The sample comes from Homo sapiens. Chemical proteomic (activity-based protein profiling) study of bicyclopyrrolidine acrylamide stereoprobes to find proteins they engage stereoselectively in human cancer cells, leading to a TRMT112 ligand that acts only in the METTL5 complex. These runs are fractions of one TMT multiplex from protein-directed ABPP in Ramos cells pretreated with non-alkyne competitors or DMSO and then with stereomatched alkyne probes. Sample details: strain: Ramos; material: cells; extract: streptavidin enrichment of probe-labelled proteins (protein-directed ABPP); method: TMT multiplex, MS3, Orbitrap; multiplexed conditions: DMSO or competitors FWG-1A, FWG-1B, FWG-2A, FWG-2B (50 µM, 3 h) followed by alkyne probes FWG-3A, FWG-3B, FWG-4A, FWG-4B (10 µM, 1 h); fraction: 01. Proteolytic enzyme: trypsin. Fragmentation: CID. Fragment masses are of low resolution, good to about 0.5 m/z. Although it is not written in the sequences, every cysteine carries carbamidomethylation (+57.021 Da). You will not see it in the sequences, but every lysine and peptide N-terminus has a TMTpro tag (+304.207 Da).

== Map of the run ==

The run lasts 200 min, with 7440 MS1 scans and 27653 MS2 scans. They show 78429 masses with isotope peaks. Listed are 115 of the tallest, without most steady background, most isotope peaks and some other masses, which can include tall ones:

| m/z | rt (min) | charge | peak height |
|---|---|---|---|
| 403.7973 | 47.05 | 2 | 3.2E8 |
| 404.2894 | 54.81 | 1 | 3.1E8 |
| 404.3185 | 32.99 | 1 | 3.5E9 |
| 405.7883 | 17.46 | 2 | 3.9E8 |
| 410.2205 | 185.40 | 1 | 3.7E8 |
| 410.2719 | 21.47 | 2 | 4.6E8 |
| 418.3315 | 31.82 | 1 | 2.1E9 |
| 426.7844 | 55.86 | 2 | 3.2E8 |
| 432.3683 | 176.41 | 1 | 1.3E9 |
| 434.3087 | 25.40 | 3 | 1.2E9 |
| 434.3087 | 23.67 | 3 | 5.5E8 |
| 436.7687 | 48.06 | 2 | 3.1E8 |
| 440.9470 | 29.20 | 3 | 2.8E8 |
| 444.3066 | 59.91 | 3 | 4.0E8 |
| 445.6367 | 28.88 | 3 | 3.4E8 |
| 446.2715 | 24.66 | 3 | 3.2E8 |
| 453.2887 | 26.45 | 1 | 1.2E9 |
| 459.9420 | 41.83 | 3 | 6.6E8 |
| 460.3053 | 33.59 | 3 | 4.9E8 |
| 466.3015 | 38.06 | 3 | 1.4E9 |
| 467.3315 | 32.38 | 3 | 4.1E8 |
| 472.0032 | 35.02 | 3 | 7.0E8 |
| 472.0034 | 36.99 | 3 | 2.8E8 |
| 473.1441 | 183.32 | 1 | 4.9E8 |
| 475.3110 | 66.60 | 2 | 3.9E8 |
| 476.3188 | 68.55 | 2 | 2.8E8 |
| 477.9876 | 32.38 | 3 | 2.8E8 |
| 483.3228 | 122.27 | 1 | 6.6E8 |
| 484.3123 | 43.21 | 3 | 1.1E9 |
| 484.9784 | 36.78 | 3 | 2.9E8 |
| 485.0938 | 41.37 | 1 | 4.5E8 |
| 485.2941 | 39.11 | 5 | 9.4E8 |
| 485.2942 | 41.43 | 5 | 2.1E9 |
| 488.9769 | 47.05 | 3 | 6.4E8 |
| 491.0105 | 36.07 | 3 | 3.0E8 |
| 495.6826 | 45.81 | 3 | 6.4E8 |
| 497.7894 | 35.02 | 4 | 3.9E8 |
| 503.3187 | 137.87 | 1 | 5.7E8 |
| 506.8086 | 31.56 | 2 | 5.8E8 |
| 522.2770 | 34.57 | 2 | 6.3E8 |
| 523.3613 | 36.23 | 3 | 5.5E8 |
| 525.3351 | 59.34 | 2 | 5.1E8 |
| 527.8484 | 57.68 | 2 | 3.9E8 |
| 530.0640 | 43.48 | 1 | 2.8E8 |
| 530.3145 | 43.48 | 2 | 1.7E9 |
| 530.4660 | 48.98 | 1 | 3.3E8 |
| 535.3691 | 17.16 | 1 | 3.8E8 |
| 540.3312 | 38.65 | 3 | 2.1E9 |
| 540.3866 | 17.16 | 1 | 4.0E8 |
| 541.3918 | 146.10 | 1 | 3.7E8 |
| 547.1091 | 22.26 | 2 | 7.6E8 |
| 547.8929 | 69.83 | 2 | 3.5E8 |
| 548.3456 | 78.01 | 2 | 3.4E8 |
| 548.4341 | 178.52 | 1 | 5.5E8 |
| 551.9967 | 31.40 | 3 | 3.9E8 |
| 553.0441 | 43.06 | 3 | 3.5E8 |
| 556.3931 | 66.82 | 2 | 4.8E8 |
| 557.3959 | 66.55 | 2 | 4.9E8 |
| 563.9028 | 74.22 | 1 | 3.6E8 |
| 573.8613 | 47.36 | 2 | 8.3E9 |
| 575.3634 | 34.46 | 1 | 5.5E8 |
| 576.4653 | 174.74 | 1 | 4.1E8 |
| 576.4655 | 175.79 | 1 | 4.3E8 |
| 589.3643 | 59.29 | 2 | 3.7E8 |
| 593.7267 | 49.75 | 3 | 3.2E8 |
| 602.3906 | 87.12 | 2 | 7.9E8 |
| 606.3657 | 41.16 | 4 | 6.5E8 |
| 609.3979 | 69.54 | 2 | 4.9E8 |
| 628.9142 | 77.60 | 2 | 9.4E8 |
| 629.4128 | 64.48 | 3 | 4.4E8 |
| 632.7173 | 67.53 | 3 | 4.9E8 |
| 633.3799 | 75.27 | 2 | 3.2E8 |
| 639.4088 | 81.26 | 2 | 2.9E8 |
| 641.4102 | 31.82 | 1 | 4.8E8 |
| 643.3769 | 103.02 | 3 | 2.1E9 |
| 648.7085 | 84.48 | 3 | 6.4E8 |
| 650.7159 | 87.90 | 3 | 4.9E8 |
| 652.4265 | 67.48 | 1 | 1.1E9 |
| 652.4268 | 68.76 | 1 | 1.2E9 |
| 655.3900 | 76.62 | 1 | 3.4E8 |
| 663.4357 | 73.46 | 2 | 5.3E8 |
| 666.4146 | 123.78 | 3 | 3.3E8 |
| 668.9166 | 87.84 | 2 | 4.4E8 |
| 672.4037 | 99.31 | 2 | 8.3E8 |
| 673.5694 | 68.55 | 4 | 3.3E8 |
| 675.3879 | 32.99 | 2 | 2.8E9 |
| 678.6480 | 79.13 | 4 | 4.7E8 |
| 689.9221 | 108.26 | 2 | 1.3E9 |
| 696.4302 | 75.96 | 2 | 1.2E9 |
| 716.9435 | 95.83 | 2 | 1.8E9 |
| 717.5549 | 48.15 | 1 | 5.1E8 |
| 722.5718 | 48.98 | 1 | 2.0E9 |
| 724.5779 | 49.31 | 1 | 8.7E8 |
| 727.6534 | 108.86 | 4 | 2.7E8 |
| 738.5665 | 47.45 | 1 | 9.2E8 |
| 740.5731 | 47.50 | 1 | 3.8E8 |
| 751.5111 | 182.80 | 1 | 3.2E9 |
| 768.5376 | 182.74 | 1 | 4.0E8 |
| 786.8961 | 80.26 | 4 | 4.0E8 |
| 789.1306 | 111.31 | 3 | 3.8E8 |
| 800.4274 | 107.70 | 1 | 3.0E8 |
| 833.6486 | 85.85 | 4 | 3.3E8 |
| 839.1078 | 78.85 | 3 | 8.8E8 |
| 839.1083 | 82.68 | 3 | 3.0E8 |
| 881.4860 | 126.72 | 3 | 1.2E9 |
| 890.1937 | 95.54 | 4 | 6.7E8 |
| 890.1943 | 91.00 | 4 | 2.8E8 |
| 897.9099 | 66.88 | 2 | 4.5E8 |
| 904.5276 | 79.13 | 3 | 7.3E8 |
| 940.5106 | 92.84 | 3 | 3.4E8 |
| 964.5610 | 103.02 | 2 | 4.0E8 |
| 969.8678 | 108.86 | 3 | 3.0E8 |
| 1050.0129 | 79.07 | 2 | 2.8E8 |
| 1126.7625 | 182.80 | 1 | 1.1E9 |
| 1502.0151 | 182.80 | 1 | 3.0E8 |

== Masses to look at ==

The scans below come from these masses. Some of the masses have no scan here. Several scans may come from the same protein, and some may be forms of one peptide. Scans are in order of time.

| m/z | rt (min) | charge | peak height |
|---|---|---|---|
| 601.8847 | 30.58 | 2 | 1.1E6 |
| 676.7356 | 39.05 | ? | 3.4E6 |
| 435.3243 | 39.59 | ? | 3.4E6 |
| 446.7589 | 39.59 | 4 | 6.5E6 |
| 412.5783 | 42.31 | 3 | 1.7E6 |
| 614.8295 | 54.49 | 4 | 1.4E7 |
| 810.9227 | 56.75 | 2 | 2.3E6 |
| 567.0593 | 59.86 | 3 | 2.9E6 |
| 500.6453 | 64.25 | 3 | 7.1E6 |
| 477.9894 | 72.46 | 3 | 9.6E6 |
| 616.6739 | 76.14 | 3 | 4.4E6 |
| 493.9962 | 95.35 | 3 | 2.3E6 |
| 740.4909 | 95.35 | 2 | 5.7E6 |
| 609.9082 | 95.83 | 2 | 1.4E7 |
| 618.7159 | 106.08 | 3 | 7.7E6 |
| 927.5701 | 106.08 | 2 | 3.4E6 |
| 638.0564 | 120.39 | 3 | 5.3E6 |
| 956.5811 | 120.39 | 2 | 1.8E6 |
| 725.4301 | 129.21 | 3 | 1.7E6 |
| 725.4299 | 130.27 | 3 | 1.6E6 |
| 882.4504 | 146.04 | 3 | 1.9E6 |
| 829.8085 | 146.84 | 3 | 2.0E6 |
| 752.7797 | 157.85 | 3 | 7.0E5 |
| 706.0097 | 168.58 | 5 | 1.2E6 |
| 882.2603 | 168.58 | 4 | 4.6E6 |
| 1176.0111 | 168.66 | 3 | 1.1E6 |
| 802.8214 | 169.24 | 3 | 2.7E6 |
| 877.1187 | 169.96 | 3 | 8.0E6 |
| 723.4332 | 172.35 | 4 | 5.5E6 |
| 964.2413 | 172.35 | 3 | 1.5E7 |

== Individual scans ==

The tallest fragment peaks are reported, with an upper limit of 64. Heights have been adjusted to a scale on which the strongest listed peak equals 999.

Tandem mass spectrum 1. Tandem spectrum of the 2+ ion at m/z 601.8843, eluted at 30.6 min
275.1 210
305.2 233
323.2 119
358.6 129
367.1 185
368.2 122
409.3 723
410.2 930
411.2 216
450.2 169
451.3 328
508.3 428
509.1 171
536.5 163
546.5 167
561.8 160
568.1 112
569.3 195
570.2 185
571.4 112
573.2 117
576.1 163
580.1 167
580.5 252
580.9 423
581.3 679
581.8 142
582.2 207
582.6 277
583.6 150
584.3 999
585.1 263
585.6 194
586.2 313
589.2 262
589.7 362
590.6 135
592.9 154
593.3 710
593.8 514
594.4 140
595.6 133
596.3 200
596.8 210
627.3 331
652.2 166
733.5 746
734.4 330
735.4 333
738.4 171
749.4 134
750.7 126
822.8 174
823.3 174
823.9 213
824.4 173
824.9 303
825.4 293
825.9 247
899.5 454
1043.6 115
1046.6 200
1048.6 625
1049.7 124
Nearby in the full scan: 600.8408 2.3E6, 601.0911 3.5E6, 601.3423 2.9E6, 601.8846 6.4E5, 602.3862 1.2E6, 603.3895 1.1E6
Ion assignments: no assignments
Matches: unassigned

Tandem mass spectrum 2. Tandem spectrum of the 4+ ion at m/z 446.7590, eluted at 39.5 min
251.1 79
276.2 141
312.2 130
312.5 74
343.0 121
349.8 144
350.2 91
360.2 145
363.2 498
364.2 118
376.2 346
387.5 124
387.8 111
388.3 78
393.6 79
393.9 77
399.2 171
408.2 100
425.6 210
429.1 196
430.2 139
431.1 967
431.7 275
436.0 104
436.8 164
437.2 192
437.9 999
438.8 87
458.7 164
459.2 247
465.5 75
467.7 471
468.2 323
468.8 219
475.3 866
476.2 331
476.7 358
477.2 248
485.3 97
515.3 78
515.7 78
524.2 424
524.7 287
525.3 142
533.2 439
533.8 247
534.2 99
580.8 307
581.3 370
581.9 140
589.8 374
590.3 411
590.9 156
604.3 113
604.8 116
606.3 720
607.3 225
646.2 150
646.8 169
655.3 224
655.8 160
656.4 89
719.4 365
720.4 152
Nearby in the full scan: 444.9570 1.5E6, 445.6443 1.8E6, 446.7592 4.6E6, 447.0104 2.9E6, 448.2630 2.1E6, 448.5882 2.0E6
Ion assignments:
y3	363.2
y3 M+1	364.2
b1	376.2
y10+++	393.6
y7++	408.2
y4-NH3	459.2
b2	475.3
y4	476.2
y8++	476.7
b6++	485.3
y9++	533.2
y10++	590.3
b8++	604.3
b3	606.3
b3 M+1	607.3
y11++ or b9++	655.3
b4	719.4
b4 M+1	720.4
Matches:
#1 AVMLLHTHTITSR 0.99
From: Stalled ribosome sensor GCN1 (GCN1, Q92616)

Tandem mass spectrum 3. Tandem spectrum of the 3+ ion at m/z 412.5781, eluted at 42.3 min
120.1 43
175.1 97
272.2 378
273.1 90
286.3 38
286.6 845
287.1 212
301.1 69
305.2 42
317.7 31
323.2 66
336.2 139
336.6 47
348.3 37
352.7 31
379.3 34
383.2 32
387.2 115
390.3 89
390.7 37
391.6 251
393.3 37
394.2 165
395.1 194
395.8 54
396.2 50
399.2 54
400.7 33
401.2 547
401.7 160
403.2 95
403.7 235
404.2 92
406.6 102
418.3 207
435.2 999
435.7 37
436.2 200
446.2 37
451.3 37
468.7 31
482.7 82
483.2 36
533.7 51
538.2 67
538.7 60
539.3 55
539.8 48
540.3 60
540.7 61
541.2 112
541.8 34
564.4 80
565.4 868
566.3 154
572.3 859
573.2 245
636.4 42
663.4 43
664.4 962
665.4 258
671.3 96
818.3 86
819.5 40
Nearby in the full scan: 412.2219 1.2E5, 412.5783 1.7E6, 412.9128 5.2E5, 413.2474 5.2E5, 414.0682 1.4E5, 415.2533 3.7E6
Ion assignments:
imm. F	120.1
y1	175.1
y2	272.2
y4++	286.6
y5++	336.2
a1	390.3
b4++	401.2
p-H2O+++	406.6
b1	418.3
y3	435.2
b5++	482.7
b2	565.4
b2 M+1	566.3
y4	572.3
y4 M+1	573.2
a3	636.4
b3	664.4
b3 M+1	665.4
y5	671.3
y6	818.3
y6 M+1	819.5
Matches:
#1 IFVHYPR 0.99
From: Evolutionarily conserved signaling intermediate in Toll pathway, mitochondrial (ECSIT, Q9BQ95)

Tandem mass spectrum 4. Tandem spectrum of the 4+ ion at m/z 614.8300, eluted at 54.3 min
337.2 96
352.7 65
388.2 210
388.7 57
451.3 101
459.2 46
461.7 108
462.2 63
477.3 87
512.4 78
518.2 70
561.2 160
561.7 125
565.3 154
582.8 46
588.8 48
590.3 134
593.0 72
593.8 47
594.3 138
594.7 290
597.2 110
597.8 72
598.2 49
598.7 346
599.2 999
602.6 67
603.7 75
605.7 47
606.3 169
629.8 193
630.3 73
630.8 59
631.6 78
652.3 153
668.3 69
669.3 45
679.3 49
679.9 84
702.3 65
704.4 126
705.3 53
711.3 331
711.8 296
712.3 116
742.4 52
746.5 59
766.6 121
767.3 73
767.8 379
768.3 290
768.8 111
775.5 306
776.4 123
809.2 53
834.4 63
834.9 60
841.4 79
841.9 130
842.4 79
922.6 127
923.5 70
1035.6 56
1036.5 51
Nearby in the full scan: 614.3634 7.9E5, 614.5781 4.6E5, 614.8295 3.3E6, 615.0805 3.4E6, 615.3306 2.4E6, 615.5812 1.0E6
Ion assignments:
b5++	388.2
y1	451.3
b6++	461.7
b2	477.3
y7++ or y11+++	561.2
y2	565.3
b3	590.3
y8++	629.8
y3	652.3
b9++	668.3
b4	704.4
b4 M+1	705.3
y9++	711.3
y10++	767.8
b5	775.5
b5 M+1	776.4
b12++	834.4
y11++	841.9
b6	922.6
b6 M+1	923.5
b7	1035.6
Matches:
#1 ATLNAFLYHM[Oxidation]GQHSNK 0.99
From: ATPase family AAA domain-containing protein 3B (ATAD3B, Q5T9A4)

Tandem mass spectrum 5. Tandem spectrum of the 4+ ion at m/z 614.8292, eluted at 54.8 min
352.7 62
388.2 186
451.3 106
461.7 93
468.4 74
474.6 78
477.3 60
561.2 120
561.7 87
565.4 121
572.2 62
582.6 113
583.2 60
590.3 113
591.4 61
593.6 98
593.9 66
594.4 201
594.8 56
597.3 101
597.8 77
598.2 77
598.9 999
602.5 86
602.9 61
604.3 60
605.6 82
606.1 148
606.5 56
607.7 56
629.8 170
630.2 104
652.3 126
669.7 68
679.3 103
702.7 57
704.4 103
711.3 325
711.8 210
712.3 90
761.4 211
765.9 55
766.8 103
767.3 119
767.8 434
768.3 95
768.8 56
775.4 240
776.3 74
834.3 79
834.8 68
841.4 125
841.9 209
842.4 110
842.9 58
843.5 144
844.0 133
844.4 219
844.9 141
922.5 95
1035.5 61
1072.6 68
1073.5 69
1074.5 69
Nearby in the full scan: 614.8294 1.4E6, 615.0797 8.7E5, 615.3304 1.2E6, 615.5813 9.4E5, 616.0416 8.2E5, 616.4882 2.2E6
The same precursor as scan 4 and at about the same time. The peaks in common include scan 4's b7, y1, y2, y3, y8++, y9++, y10++ and y11++.
Ion assignments:
y1	451.3
b2	477.3
y7++ or y11+++	561.2
y2	565.4
y8++	629.8
y3	652.3
b4	704.4
y9++	711.3
b11-H2O++	761.4
y10++	767.8
b5	775.4
b5 M+1	776.3
y11++	841.9
b6	922.5
b7	1035.5
Matches:
#1 ATLNAFLYHM[Oxidation]GQHSNK 0.99
From: ATPase family AAA domain-containing protein 3B (ATAD3B, Q5T9A4)

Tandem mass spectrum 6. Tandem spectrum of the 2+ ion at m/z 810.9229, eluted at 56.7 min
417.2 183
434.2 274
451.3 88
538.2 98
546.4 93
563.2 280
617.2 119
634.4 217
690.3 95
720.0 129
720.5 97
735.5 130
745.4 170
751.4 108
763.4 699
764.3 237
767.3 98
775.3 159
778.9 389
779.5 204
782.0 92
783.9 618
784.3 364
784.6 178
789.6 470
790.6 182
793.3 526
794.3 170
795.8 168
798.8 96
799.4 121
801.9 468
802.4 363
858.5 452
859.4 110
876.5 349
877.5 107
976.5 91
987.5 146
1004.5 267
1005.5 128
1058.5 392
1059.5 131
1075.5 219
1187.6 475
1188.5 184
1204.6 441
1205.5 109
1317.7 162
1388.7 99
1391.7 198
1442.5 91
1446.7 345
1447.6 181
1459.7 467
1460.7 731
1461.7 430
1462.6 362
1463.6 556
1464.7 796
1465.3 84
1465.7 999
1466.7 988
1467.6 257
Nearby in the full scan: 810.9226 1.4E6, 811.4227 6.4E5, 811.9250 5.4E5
Ion assignments:
y3	417.2
b1	434.2
y4	546.4
b2	563.2
y5	617.2
b3	634.4
y6 or b4-H2O	745.4
b4	763.4
b4 M+1	764.3
p-H2O++	801.9
y7	858.5
y7 M+1	859.4
b5	876.5
b5 M+1	877.5
a6	976.5
y8	987.5
b6	1004.5
b6 M+1	1005.5
y9	1058.5
y9 M+1	1059.5
b7	1075.5
y10	1187.6
y10 M+1	1188.5
b8	1204.6
b8 M+1	1205.5
b9	1317.7
b10	1446.7
b10 M+1	1447.6
Matches:
#1 EEAEIQAELER 0.99
From: Serine/threonine-protein kinase tousled-like 1 (TLK1, Q9UKI8) (or a close relative)

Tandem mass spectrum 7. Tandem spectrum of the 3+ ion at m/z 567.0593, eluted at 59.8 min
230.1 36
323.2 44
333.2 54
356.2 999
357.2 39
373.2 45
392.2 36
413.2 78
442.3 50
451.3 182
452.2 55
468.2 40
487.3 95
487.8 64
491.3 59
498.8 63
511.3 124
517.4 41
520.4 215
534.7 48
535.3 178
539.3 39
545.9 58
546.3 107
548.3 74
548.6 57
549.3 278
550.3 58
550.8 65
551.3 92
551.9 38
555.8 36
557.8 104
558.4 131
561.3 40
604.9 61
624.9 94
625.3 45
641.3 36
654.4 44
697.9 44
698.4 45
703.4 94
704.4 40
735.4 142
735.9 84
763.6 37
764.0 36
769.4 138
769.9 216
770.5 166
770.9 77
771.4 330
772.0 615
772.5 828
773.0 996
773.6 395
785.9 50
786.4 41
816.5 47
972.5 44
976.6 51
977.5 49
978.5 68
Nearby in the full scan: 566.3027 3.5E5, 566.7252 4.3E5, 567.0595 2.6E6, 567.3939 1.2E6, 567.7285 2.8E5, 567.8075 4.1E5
Ion assignments:
b1	392.2
y1	451.3
y1 M+1	452.2
b2	491.3
y5++	604.9
b6++	624.9
b4	703.4
b4 M+1	704.4
b5	816.5
Matches:
#1 SVLVIKK 0.90
From: NAD kinase (NADK, O95544)

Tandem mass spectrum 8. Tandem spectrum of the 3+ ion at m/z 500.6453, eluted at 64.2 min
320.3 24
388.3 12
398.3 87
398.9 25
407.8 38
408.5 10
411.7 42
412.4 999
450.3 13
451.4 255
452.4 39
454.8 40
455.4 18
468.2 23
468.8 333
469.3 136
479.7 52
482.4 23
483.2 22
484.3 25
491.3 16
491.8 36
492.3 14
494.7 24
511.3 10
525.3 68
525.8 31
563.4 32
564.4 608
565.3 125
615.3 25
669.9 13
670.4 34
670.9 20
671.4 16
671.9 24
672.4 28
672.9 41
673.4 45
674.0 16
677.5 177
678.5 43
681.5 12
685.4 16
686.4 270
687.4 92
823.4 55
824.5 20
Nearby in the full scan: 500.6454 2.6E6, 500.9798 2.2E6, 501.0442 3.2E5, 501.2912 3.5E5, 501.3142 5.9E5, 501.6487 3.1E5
Ion assignments:
y4++	407.8
b4++	412.4
y1	451.4
y1 M+1	452.4
b1	468.2
b5++	468.8
b6++	525.3
y2	564.4
y2 M+1	565.3
b2	615.3
y3	677.5
y3 M+1	678.5
b3	686.4
b3 M+1	687.4
b4	823.4
b4 M+1	824.5
Matches:
#1 YFAHIIK 0.90
#2 M[Oxidation]ITRNLK 0.05

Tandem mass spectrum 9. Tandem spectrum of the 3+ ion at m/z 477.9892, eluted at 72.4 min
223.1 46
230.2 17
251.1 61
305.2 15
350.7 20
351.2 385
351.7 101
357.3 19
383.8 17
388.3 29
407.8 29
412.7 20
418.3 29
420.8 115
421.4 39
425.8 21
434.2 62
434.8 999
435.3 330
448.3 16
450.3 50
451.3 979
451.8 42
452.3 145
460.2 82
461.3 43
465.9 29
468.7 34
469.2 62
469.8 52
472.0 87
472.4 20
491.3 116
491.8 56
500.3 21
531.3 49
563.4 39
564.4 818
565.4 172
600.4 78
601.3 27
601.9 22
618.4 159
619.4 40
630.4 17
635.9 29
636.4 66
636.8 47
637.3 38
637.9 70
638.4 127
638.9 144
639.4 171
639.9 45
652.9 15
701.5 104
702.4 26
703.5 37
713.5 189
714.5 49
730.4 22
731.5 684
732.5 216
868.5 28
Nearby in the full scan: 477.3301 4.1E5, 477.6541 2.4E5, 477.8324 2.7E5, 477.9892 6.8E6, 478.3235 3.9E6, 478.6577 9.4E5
Ion assignments:
y3++	351.2
y4++	407.8
b1	418.3
b5++	434.8
y1	451.3
p-H2O+++	472.0
b6++	491.3
b2	531.3
y2	564.4
y2 M+1	565.4
b3-H2O	600.4
b3-H2O M+1	601.3
b3	618.4
b3 M+1	619.4
y3	701.5
y3 M+1	702.4
b4-H2O	713.5
b4-H2O M+1	714.5
b4	731.5
b4 M+1	732.5
b5	868.5
Matches:
#1 LISIHIK 0.95
From: Stalled ribosome sensor GCN1 (GCN1, Q92616) (or a close relative)

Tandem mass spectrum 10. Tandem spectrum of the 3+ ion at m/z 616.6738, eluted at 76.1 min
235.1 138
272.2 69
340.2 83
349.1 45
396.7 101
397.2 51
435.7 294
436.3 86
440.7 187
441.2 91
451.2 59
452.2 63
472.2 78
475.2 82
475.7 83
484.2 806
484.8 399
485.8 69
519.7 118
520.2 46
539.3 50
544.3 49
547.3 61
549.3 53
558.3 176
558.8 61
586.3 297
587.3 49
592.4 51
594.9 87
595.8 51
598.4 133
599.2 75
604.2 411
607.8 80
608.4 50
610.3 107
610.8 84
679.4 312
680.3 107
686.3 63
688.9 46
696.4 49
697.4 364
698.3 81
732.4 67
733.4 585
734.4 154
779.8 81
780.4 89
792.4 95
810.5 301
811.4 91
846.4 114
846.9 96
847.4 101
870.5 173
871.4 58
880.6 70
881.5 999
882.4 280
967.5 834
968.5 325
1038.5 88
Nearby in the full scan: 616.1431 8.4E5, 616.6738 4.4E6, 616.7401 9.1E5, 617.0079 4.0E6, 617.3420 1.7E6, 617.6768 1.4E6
Ion assignments:
y2	272.2
y7++	435.7
b1	452.2
y4	472.2
y8-H2O++	475.2
y8++	484.2
y9++	519.7
b2	539.3
b8-H2O++	549.3
b8++	558.3
y5	586.3
y5 M+1	587.3
b3-H2O	592.4
b3	610.3
b4-H2O	679.4
b4-H2O M+1	680.3
b10++	688.9
b4	697.4
b4 M+1	698.3
b11++	732.4
y6	733.4
y6 M+1	734.4
b5-H2O	792.4
b5	810.5
b5 M+1	811.4
y7	870.5
y7 M+1	871.4
b6	881.5
b6 M+1	882.4
y8	967.5
y8 M+1	968.5
y9	1038.5
Matches:
#1 FSASLAPHFNSLPR 0.99
From: Thioredoxin domain-containing protein 15 (TXNDC15, Q96J42)

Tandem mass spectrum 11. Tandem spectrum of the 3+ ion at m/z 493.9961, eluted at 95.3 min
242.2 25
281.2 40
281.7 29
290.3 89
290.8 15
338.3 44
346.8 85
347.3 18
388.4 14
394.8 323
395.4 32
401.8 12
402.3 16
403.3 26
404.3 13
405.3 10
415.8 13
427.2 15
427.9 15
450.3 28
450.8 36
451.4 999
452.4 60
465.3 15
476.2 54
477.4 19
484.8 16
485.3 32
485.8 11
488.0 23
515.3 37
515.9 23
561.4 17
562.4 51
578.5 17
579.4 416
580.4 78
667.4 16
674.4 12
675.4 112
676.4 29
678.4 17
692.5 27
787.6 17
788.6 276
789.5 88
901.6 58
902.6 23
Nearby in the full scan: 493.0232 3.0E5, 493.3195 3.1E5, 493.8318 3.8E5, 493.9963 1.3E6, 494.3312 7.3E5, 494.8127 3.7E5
Ion assignments:
y2++	290.3
b4++	338.3
y3++	346.8
b5++	394.8
y4++	403.3
b6++ or y1	451.4
b7++	515.3
y2-NH3	562.4
y2	579.4
y2 M+1	580.4
b4	675.4
b4 M+1	676.4
y3	692.5
b5	788.6
b5 M+1	789.5
b6	901.6
b6 M+1	902.6
Matches:
#1 VSLALLQK 0.85
#2 something else 0.15

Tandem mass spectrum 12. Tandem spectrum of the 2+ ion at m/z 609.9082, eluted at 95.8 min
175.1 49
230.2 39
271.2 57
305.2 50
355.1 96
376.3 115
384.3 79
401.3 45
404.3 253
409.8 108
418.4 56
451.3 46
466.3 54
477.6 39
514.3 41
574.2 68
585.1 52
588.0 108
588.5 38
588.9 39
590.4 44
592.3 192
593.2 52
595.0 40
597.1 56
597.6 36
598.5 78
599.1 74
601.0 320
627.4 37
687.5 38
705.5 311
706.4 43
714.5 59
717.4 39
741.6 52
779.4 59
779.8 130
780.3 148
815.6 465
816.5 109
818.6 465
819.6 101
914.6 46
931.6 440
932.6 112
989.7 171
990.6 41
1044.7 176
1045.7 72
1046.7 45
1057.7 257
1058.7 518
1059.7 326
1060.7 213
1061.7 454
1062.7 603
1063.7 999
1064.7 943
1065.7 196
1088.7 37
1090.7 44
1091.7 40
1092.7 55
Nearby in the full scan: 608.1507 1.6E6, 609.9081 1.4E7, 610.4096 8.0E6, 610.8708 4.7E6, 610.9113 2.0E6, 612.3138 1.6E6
Ion assignments:
y1	175.1
y2-NH3	271.2
a1	376.3
y3-NH3	384.3
y3	401.3
b1	404.3
y4	514.3
b3	592.3
b3 M+1	593.2
p-H2O++	601.0
b4-H2O	687.5
b4	705.5
b4 M+1	706.4
y6	714.5
y7	815.6
y7 M+1	816.5
b5	818.6
b5 M+1	819.6
b6	931.6
b6 M+1	932.6
b7	1044.7
b7 M+1	1045.7
Matches:
#1 VTSLILIR 0.99
From: Transmembrane protein 131-like (TMEM131L, A2VDJ0)

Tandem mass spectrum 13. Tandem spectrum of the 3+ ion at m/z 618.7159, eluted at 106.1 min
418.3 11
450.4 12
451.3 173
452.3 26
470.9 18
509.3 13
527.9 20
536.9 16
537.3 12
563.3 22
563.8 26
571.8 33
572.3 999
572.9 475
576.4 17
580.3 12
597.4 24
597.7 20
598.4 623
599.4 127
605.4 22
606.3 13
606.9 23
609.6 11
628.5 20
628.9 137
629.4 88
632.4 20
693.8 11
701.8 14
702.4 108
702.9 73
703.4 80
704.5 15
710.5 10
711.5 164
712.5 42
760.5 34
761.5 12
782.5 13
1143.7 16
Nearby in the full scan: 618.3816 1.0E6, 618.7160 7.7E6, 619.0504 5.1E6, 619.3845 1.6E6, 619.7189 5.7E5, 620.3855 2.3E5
Ion assignments:
y1	451.3
y1 M+1	452.3
b9-H2O++	563.3
b9++	572.3
y2	598.4
y2 M+1	599.4
b10++	628.9
b11++	702.4
y3	711.5
y3 M+1	712.5
b5	760.5
b5 M+1	761.5
b9	1143.7
Matches:
#1 ITLAGPTNAIFK 0.99
From: Poly(rC)-binding protein 2 (PCBP2, Q15366)

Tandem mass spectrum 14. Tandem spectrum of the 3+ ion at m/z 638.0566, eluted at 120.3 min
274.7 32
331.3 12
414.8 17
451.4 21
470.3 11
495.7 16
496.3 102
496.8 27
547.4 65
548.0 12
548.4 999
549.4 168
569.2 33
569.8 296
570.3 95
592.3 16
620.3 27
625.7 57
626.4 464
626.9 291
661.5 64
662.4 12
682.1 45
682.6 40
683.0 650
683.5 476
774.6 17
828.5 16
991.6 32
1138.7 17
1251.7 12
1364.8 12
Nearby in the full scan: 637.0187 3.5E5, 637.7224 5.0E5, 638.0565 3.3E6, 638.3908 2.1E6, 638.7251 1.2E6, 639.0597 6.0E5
Ion assignments:
y2++	274.7
y1	451.4
b6++	496.3
y2	548.4
y2 M+1	549.4
b7++	569.8
b8++	626.4
y3	661.5
y3 M+1	662.4
b9++	683.0
y4	774.6
b5	828.5
b6	991.6
b7	1138.7
b8	1251.7
b9	1364.8
Matches:
#1 QLPNAYFLLPK 0.99
From: Transmembrane protein 131-like (TMEM131L, A2VDJ0)

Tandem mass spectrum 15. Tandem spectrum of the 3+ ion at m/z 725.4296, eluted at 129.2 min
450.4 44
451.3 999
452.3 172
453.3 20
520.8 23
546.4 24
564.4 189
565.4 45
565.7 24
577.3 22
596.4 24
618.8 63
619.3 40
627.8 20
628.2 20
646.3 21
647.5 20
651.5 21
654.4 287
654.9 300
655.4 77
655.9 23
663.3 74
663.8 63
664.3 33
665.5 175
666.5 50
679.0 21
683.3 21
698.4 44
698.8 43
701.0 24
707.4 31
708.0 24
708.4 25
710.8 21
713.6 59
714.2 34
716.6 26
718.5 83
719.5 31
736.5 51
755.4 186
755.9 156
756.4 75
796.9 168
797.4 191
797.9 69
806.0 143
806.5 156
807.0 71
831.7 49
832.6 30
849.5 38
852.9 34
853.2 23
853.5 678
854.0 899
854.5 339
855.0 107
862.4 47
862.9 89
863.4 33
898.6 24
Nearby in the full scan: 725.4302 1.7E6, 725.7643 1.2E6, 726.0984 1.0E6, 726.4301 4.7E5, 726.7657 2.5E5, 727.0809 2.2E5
Ion assignments:
y1	451.3
y1 M+1	452.3
y2	564.4
y2 M+1	565.4
b3	596.4
b10-H2O++	654.4
y3	665.5
y3 M+1	666.5
b4	683.3
y4-H2O	718.5
y4-H2O M+1	719.5
y4	736.5
b12++	755.4
b13-H2O++	796.9
b13++	806.0
b14-H2O++	853.5
Matches:
#1 AGYSPIM[Oxidation]LTALATLK 0.99
From: KN motif and ankyrin repeat domain-containing protein 2 (KANK2, Q63ZY3)

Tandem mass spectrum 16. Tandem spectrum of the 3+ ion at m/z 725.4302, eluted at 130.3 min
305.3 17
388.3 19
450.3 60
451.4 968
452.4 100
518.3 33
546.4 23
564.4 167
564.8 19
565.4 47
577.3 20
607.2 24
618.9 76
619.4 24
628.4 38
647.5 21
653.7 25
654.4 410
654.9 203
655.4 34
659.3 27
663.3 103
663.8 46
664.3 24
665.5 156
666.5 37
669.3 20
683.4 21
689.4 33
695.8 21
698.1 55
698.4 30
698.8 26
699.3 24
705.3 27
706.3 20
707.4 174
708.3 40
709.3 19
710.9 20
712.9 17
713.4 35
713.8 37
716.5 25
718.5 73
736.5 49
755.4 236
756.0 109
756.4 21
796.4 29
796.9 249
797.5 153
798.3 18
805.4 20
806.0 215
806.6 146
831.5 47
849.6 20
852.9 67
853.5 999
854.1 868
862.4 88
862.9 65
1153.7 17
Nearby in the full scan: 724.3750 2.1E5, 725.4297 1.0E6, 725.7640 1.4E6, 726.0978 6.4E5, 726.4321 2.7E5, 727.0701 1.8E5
The same precursor as scan 15. The peaks in common include that scan's b4, b12++, b13++, y1, y2, y3 and y4.
Ion assignments:
y1	451.4
y1 M+1	452.4
y2-H2O	546.4
y2	564.4
y3-H2O	647.5
b10-H2O++	654.4
b10++	663.3
y3	665.5
y3 M+1	666.5
b4	683.4
y10++	698.1
y4-H2O	718.5
y4	736.5
b12++	755.4
b13-H2O++	796.9
b13++	806.0
y5-H2O	831.5
y5	849.6
b14-H2O++	853.5
b14++ or y13-H2O++	862.4
b8	1153.7
Matches:
#1 AGYSPIM[Oxidation]LTALATLK 0.99
From: KN motif and ankyrin repeat domain-containing protein 2 (KANK2, Q63ZY3)

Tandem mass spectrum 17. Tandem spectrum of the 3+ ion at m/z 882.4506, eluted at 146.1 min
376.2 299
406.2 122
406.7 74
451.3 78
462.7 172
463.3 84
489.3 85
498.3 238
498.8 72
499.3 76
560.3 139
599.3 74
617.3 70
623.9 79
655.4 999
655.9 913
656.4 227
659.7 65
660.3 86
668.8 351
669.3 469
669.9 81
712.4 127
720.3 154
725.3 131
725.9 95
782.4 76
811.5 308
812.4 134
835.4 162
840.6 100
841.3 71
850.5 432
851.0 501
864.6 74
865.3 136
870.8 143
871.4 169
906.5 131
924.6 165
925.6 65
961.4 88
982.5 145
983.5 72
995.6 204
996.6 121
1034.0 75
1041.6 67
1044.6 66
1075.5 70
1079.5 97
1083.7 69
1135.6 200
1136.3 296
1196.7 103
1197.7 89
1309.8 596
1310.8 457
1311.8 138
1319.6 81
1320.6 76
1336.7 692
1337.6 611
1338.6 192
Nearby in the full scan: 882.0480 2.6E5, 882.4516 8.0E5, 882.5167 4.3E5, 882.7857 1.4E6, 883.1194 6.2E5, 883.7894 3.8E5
Ion assignments:
y3	376.2
b4++	406.2
y4	489.3
y5	560.3
b2	599.3
y11++	669.3
b3	712.4
y6	720.3
y12++	725.3
y13++	782.4
b4	811.5
b4 M+1	812.4
y7	835.4
b5	924.6
b5 M+1	925.6
y8	982.5
y8 M+1	983.5
b6	995.6
b6 M+1	996.6
b16++	1079.5
b17++	1135.6
b8	1196.7
b8 M+1	1197.7
b9	1309.8
b9 M+1	1310.8
y11-NH3	1319.6
y11-NH3 M+1	1320.6
y11	1336.7
y11 M+1	1337.6
Matches:
#1 FM[Oxidation]LVLASNLPEQFDCAINSR 0.99
From: ATPase family AAA domain-containing protein 3B (ATAD3B, Q5T9A4)

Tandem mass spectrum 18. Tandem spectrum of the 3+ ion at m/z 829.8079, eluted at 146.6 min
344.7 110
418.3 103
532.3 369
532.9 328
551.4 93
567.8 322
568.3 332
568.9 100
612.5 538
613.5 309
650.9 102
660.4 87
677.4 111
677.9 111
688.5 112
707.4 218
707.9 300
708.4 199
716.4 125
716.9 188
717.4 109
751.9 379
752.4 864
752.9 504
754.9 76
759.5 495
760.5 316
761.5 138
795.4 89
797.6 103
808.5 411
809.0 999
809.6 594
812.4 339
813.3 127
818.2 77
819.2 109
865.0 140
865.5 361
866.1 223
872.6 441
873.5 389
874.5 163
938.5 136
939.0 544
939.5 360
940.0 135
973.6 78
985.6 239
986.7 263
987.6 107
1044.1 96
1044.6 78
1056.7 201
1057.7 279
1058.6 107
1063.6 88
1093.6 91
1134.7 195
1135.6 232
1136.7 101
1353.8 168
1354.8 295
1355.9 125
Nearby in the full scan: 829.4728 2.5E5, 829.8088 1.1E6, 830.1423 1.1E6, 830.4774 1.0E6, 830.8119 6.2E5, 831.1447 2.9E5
Ion assignments:
b3++	344.7
b4++	418.3
b6++	532.3
b2	551.4
b7++	567.8
y5	612.5
b9-H2O++	650.9
y12++	677.4
b3	688.5
b10++	716.4
b11++	751.9
y6	759.5
y6 M+1	760.5
b12++	808.5
y15-H2O++	818.2
b13++	865.0
y7	872.6
b14++	939.0
y8	985.6
y9	1056.7
b6	1063.6
b17++	1093.6
b7	1134.7
y12	1353.8
Matches:
#1 FVHFIDAPSLALIM[Oxidation]PIVQR 0.99
From: Stalled ribosome sensor GCN1 (GCN1, Q92616)

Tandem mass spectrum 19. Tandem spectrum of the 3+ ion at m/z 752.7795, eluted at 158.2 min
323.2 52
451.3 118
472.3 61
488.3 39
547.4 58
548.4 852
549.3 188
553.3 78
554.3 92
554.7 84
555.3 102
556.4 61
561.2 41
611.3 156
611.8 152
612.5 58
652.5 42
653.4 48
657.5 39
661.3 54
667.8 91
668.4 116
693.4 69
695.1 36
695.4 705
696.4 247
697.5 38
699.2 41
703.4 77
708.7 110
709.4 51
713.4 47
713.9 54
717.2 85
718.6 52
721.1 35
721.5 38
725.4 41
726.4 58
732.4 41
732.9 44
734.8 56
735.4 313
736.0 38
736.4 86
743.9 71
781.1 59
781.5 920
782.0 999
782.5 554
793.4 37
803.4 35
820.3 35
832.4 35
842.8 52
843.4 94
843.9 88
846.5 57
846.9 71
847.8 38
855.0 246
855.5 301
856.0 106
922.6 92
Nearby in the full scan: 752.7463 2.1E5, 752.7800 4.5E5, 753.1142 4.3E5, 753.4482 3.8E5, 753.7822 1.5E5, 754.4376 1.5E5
Ion assignments:
y1	451.3
y2	548.4
y2 M+1	549.3
b7++	554.7
b8++	611.3
b9++	667.8
y3	695.4
y3 M+1	696.4
b4	703.4
b11++	781.5
b12++	855.5
y5	922.6
Matches:
#1 DLAVYNQLLNIFPK 0.90
From: Evolutionarily conserved signaling intermediate in Toll pathway, mitochondrial (ECSIT, Q9BQ95)

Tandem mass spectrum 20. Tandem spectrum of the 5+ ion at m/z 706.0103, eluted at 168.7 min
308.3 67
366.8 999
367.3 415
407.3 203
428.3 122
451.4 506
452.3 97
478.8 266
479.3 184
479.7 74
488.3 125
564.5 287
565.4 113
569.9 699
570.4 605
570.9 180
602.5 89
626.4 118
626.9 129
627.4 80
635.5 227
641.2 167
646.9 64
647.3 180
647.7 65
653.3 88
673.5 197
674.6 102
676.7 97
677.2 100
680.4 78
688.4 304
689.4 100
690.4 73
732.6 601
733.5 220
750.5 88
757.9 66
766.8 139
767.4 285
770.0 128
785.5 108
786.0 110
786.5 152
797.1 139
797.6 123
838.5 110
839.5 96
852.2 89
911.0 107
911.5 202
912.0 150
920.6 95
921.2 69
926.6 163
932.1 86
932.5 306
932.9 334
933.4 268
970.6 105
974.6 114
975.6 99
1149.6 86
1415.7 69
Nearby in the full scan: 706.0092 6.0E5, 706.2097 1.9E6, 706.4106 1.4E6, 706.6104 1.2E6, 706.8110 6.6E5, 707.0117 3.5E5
Ion assignments:
y4++	366.8
y1	451.4
y1 M+1	452.3
y2	564.5
y2 M+1	565.4
y8++	569.9
b3	602.5
y9++	626.4
y3	635.5
b4	673.5
b4 M+1	674.6
y4	732.6
y4 M+1	733.5
y12++	785.5
b5	786.5
b15-H2O++	920.6
b7	974.6
Matches:
#1 LIAALSTPSQQVQESVASCLPPLVPAIK 0.90
From: Stalled ribosome sensor GCN1 (GCN1, Q92616)

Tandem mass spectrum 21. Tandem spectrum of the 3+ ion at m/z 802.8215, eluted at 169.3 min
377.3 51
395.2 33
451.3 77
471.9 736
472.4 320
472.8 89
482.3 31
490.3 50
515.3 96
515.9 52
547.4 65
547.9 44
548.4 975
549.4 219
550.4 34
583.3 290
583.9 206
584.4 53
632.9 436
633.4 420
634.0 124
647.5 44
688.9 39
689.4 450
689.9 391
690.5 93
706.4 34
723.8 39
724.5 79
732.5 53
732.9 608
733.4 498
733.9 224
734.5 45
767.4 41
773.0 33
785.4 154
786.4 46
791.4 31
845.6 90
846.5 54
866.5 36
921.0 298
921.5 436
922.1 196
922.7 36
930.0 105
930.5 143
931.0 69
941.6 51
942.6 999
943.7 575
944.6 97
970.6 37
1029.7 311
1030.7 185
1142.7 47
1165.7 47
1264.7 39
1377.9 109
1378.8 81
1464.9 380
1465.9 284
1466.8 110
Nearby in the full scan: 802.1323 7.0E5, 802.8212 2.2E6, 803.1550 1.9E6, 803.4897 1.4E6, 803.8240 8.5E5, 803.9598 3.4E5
Ion assignments:
y1	451.3
y6++	471.9
y7++	515.3
y2	548.4
y2 M+1	549.4
b8++	583.3
b9++	632.9
y3	647.5
b10++	689.4
b11++	732.9
y5	845.6
y5 M+1	846.5
b5	866.5
b15-H2O++	921.0
b15++	930.5
y6	942.6
y6 M+1	943.7
y7	1029.7
y7 M+1	1030.7
y8	1142.7
b8	1165.7
b9	1264.7
b10	1377.9
b10 M+1	1378.8
b11	1464.9
b11 M+1	1465.9
Matches:
#1 ISFTILDAVISPPTVPK 0.99
From: DNA-directed RNA polymerase I subunit RPA2 (POLR1B, Q9H9Y6)

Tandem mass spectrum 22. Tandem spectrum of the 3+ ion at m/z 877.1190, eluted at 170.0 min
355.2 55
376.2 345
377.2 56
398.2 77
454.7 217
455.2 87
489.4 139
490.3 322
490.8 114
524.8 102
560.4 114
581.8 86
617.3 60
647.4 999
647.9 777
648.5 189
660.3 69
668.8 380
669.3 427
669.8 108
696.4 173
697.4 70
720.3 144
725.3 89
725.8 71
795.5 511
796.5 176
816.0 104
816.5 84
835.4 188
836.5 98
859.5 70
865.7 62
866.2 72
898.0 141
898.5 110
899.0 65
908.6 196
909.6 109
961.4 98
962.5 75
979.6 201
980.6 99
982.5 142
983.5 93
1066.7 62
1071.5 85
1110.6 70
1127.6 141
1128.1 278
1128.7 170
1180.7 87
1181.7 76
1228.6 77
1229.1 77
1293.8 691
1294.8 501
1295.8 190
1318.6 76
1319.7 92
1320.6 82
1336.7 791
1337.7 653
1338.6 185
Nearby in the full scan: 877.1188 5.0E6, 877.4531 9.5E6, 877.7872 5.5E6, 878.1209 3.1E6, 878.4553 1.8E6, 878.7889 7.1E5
Against scan 17, this peptide measures about 15.99 Da lighter. Shared peaks include that scan's y4, y5, y6, y7, y8, y11, y11++ and y12++. Shifted by that mass, divided by the ion's charge: scan 17's b3 to 696.4, b4 to 795.5, b4++ to 398.2, b5 to 908.6, b6 to 979.6.
Ion assignments:
y3	376.2
y3 M+1	377.2
b4++	398.2
y4	489.4
b6++	490.3
y5	560.4
b9++	647.4
y11++	669.3
b3	696.4
b3 M+1	697.4
y6	720.3
y12++	725.3
b4	795.5
b4 M+1	796.5
y7	835.4
y7 M+1	836.5
b13++	898.0
b5	908.6
b5 M+1	909.6
b6	979.6
b6 M+1	980.6
y8	982.5
y8 M+1	983.5
b7	1066.7
b16++	1071.5
y9	1110.6
b17++	1127.6
b8	1180.7
b8 M+1	1181.7
b9	1293.8
b9 M+1	1294.8
y11-H2O	1318.6
y11	1336.7
y11 M+1	1337.7
Matches:
#1 FMLVLASNLPEQFDCAINSR 0.99
From: ATPase family AAA domain-containing protein 3B (ATAD3B, Q5T9A4)

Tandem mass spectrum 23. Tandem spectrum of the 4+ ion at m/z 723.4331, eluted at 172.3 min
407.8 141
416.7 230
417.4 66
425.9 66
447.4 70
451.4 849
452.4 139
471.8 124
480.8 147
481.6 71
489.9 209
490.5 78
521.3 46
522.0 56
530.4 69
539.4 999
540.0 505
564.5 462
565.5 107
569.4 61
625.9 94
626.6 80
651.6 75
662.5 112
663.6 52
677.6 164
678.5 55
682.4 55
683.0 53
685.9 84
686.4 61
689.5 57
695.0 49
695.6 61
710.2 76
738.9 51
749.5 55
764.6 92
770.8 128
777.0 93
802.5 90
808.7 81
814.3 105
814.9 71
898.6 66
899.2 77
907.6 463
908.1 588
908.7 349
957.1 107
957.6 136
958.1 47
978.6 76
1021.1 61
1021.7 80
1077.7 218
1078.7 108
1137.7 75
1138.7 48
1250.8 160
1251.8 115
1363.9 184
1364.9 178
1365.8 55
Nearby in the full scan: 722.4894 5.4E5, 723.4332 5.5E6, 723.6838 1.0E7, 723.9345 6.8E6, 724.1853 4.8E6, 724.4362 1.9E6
Ion assignments:
b2	447.4
y1	451.4
y1 M+1	452.4
b7++	489.9
b8++	539.4
y2	564.5
y2 M+1	565.5
b4	662.5
b4 M+1	663.6
y3	677.6
y3 M+1	678.5
b11-H2O++	685.9
b11++	695.0
b5	749.5
y13++	808.7
y15-H2O++	898.6
y15++	907.6
y16++	957.1
b7	978.6
y17++	1021.1
b8	1077.7
b8 M+1	1078.7
Matches:
#1 AASQSTQVPTITEGVAAALLLLK 0.99
From: Stalled ribosome sensor GCN1 (GCN1, Q92616)

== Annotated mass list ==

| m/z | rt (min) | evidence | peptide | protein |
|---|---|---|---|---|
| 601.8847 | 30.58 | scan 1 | unassigned | - |
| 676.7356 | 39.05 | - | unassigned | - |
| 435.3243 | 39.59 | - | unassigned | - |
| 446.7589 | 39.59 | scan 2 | AVMLLHTHTITSR | GCN1 |
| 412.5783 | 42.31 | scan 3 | IFVHYPR | ECSIT |
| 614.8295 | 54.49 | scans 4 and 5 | ATLNAFLYHM[Oxidation]GQHSNK | ATAD3B |
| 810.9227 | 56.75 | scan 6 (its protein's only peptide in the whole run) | EEAEIQAELER | TLK1 (or a close relative) (rests on one peptide) |
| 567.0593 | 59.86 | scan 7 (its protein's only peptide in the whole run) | SVLVIKK | NADK (rests on one peptide) |
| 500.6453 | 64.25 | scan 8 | YFAHIIK | - |
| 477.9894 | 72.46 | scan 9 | LISIHIK | GCN1 (or a close relative) |
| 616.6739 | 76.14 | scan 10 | FSASLAPHFNSLPR | TXNDC15 |
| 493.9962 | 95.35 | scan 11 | VSLALLQK | - |
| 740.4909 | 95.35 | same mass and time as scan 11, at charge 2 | VSLALLQK | - |
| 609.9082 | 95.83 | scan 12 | VTSLILIR | TMEM131L |
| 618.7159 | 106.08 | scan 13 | ITLAGPTNAIFK | PCBP2 |
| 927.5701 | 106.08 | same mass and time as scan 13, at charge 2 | ITLAGPTNAIFK | PCBP2 |
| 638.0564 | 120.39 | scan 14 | QLPNAYFLLPK | TMEM131L |
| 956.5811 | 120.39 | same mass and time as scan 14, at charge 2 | QLPNAYFLLPK | TMEM131L |
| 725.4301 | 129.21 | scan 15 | AGYSPIM[Oxidation]LTALATLK | KANK2 |
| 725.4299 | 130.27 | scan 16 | AGYSPIM[Oxidation]LTALATLK | KANK2 |
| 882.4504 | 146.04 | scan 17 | FM[Oxidation]LVLASNLPEQFDCAINSR | ATAD3B |
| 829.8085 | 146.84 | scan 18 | FVHFIDAPSLALIM[Oxidation]PIVQR | GCN1 |
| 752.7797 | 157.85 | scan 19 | DLAVYNQLLNIFPK | ECSIT |
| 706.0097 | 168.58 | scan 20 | LIAALSTPSQQVQESVASCLPPLVPAIK | GCN1 |
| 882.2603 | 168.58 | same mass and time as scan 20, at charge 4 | LIAALSTPSQQVQESVASCLPPLVPAIK | GCN1 |
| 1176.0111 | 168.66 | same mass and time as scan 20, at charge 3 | LIAALSTPSQQVQESVASCLPPLVPAIK | GCN1 |
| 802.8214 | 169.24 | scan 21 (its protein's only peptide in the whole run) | ISFTILDAVISPPTVPK | POLR1B (rests on one peptide) |
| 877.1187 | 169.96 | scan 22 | FMLVLASNLPEQFDCAINSR | ATAD3B |
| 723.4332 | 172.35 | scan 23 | AASQSTQVPTITEGVAAALLLLK | GCN1 |
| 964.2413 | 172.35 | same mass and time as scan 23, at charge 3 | AASQSTQVPTITEGVAAALLLLK | GCN1 |

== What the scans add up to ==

- Scans 2, 9, 18, 20 and 23: 5 peptides of Stalled ribosome sensor GCN1 (GCN1, Q92616). These scans cover residues 476-498, 950-962, 1344-1371, 1604-1622 and 2374-2380 of its 2671 residues. 1 of the peptides could also come from a close relative.
- Scans 3 and 19: 2 peptides of Evolutionarily conserved signaling intermediate in Toll pathway, mitochondrial (ECSIT, Q9BQ95). These scans cover residues 125-138 and 150-156 of its 431 residues.
- Scans 4, 5, 17 and 22: 2 peptides of ATPase family AAA domain-containing protein 3B (ATAD3B, Q5T9A4). These scans cover residues 431-466 of its 648 residues.
- Scans 12 and 14: 2 peptides of Transmembrane protein 131-like (TMEM131L, A2VDJ0). These scans cover residues 200-210 and 700-707 of its 1609 residues.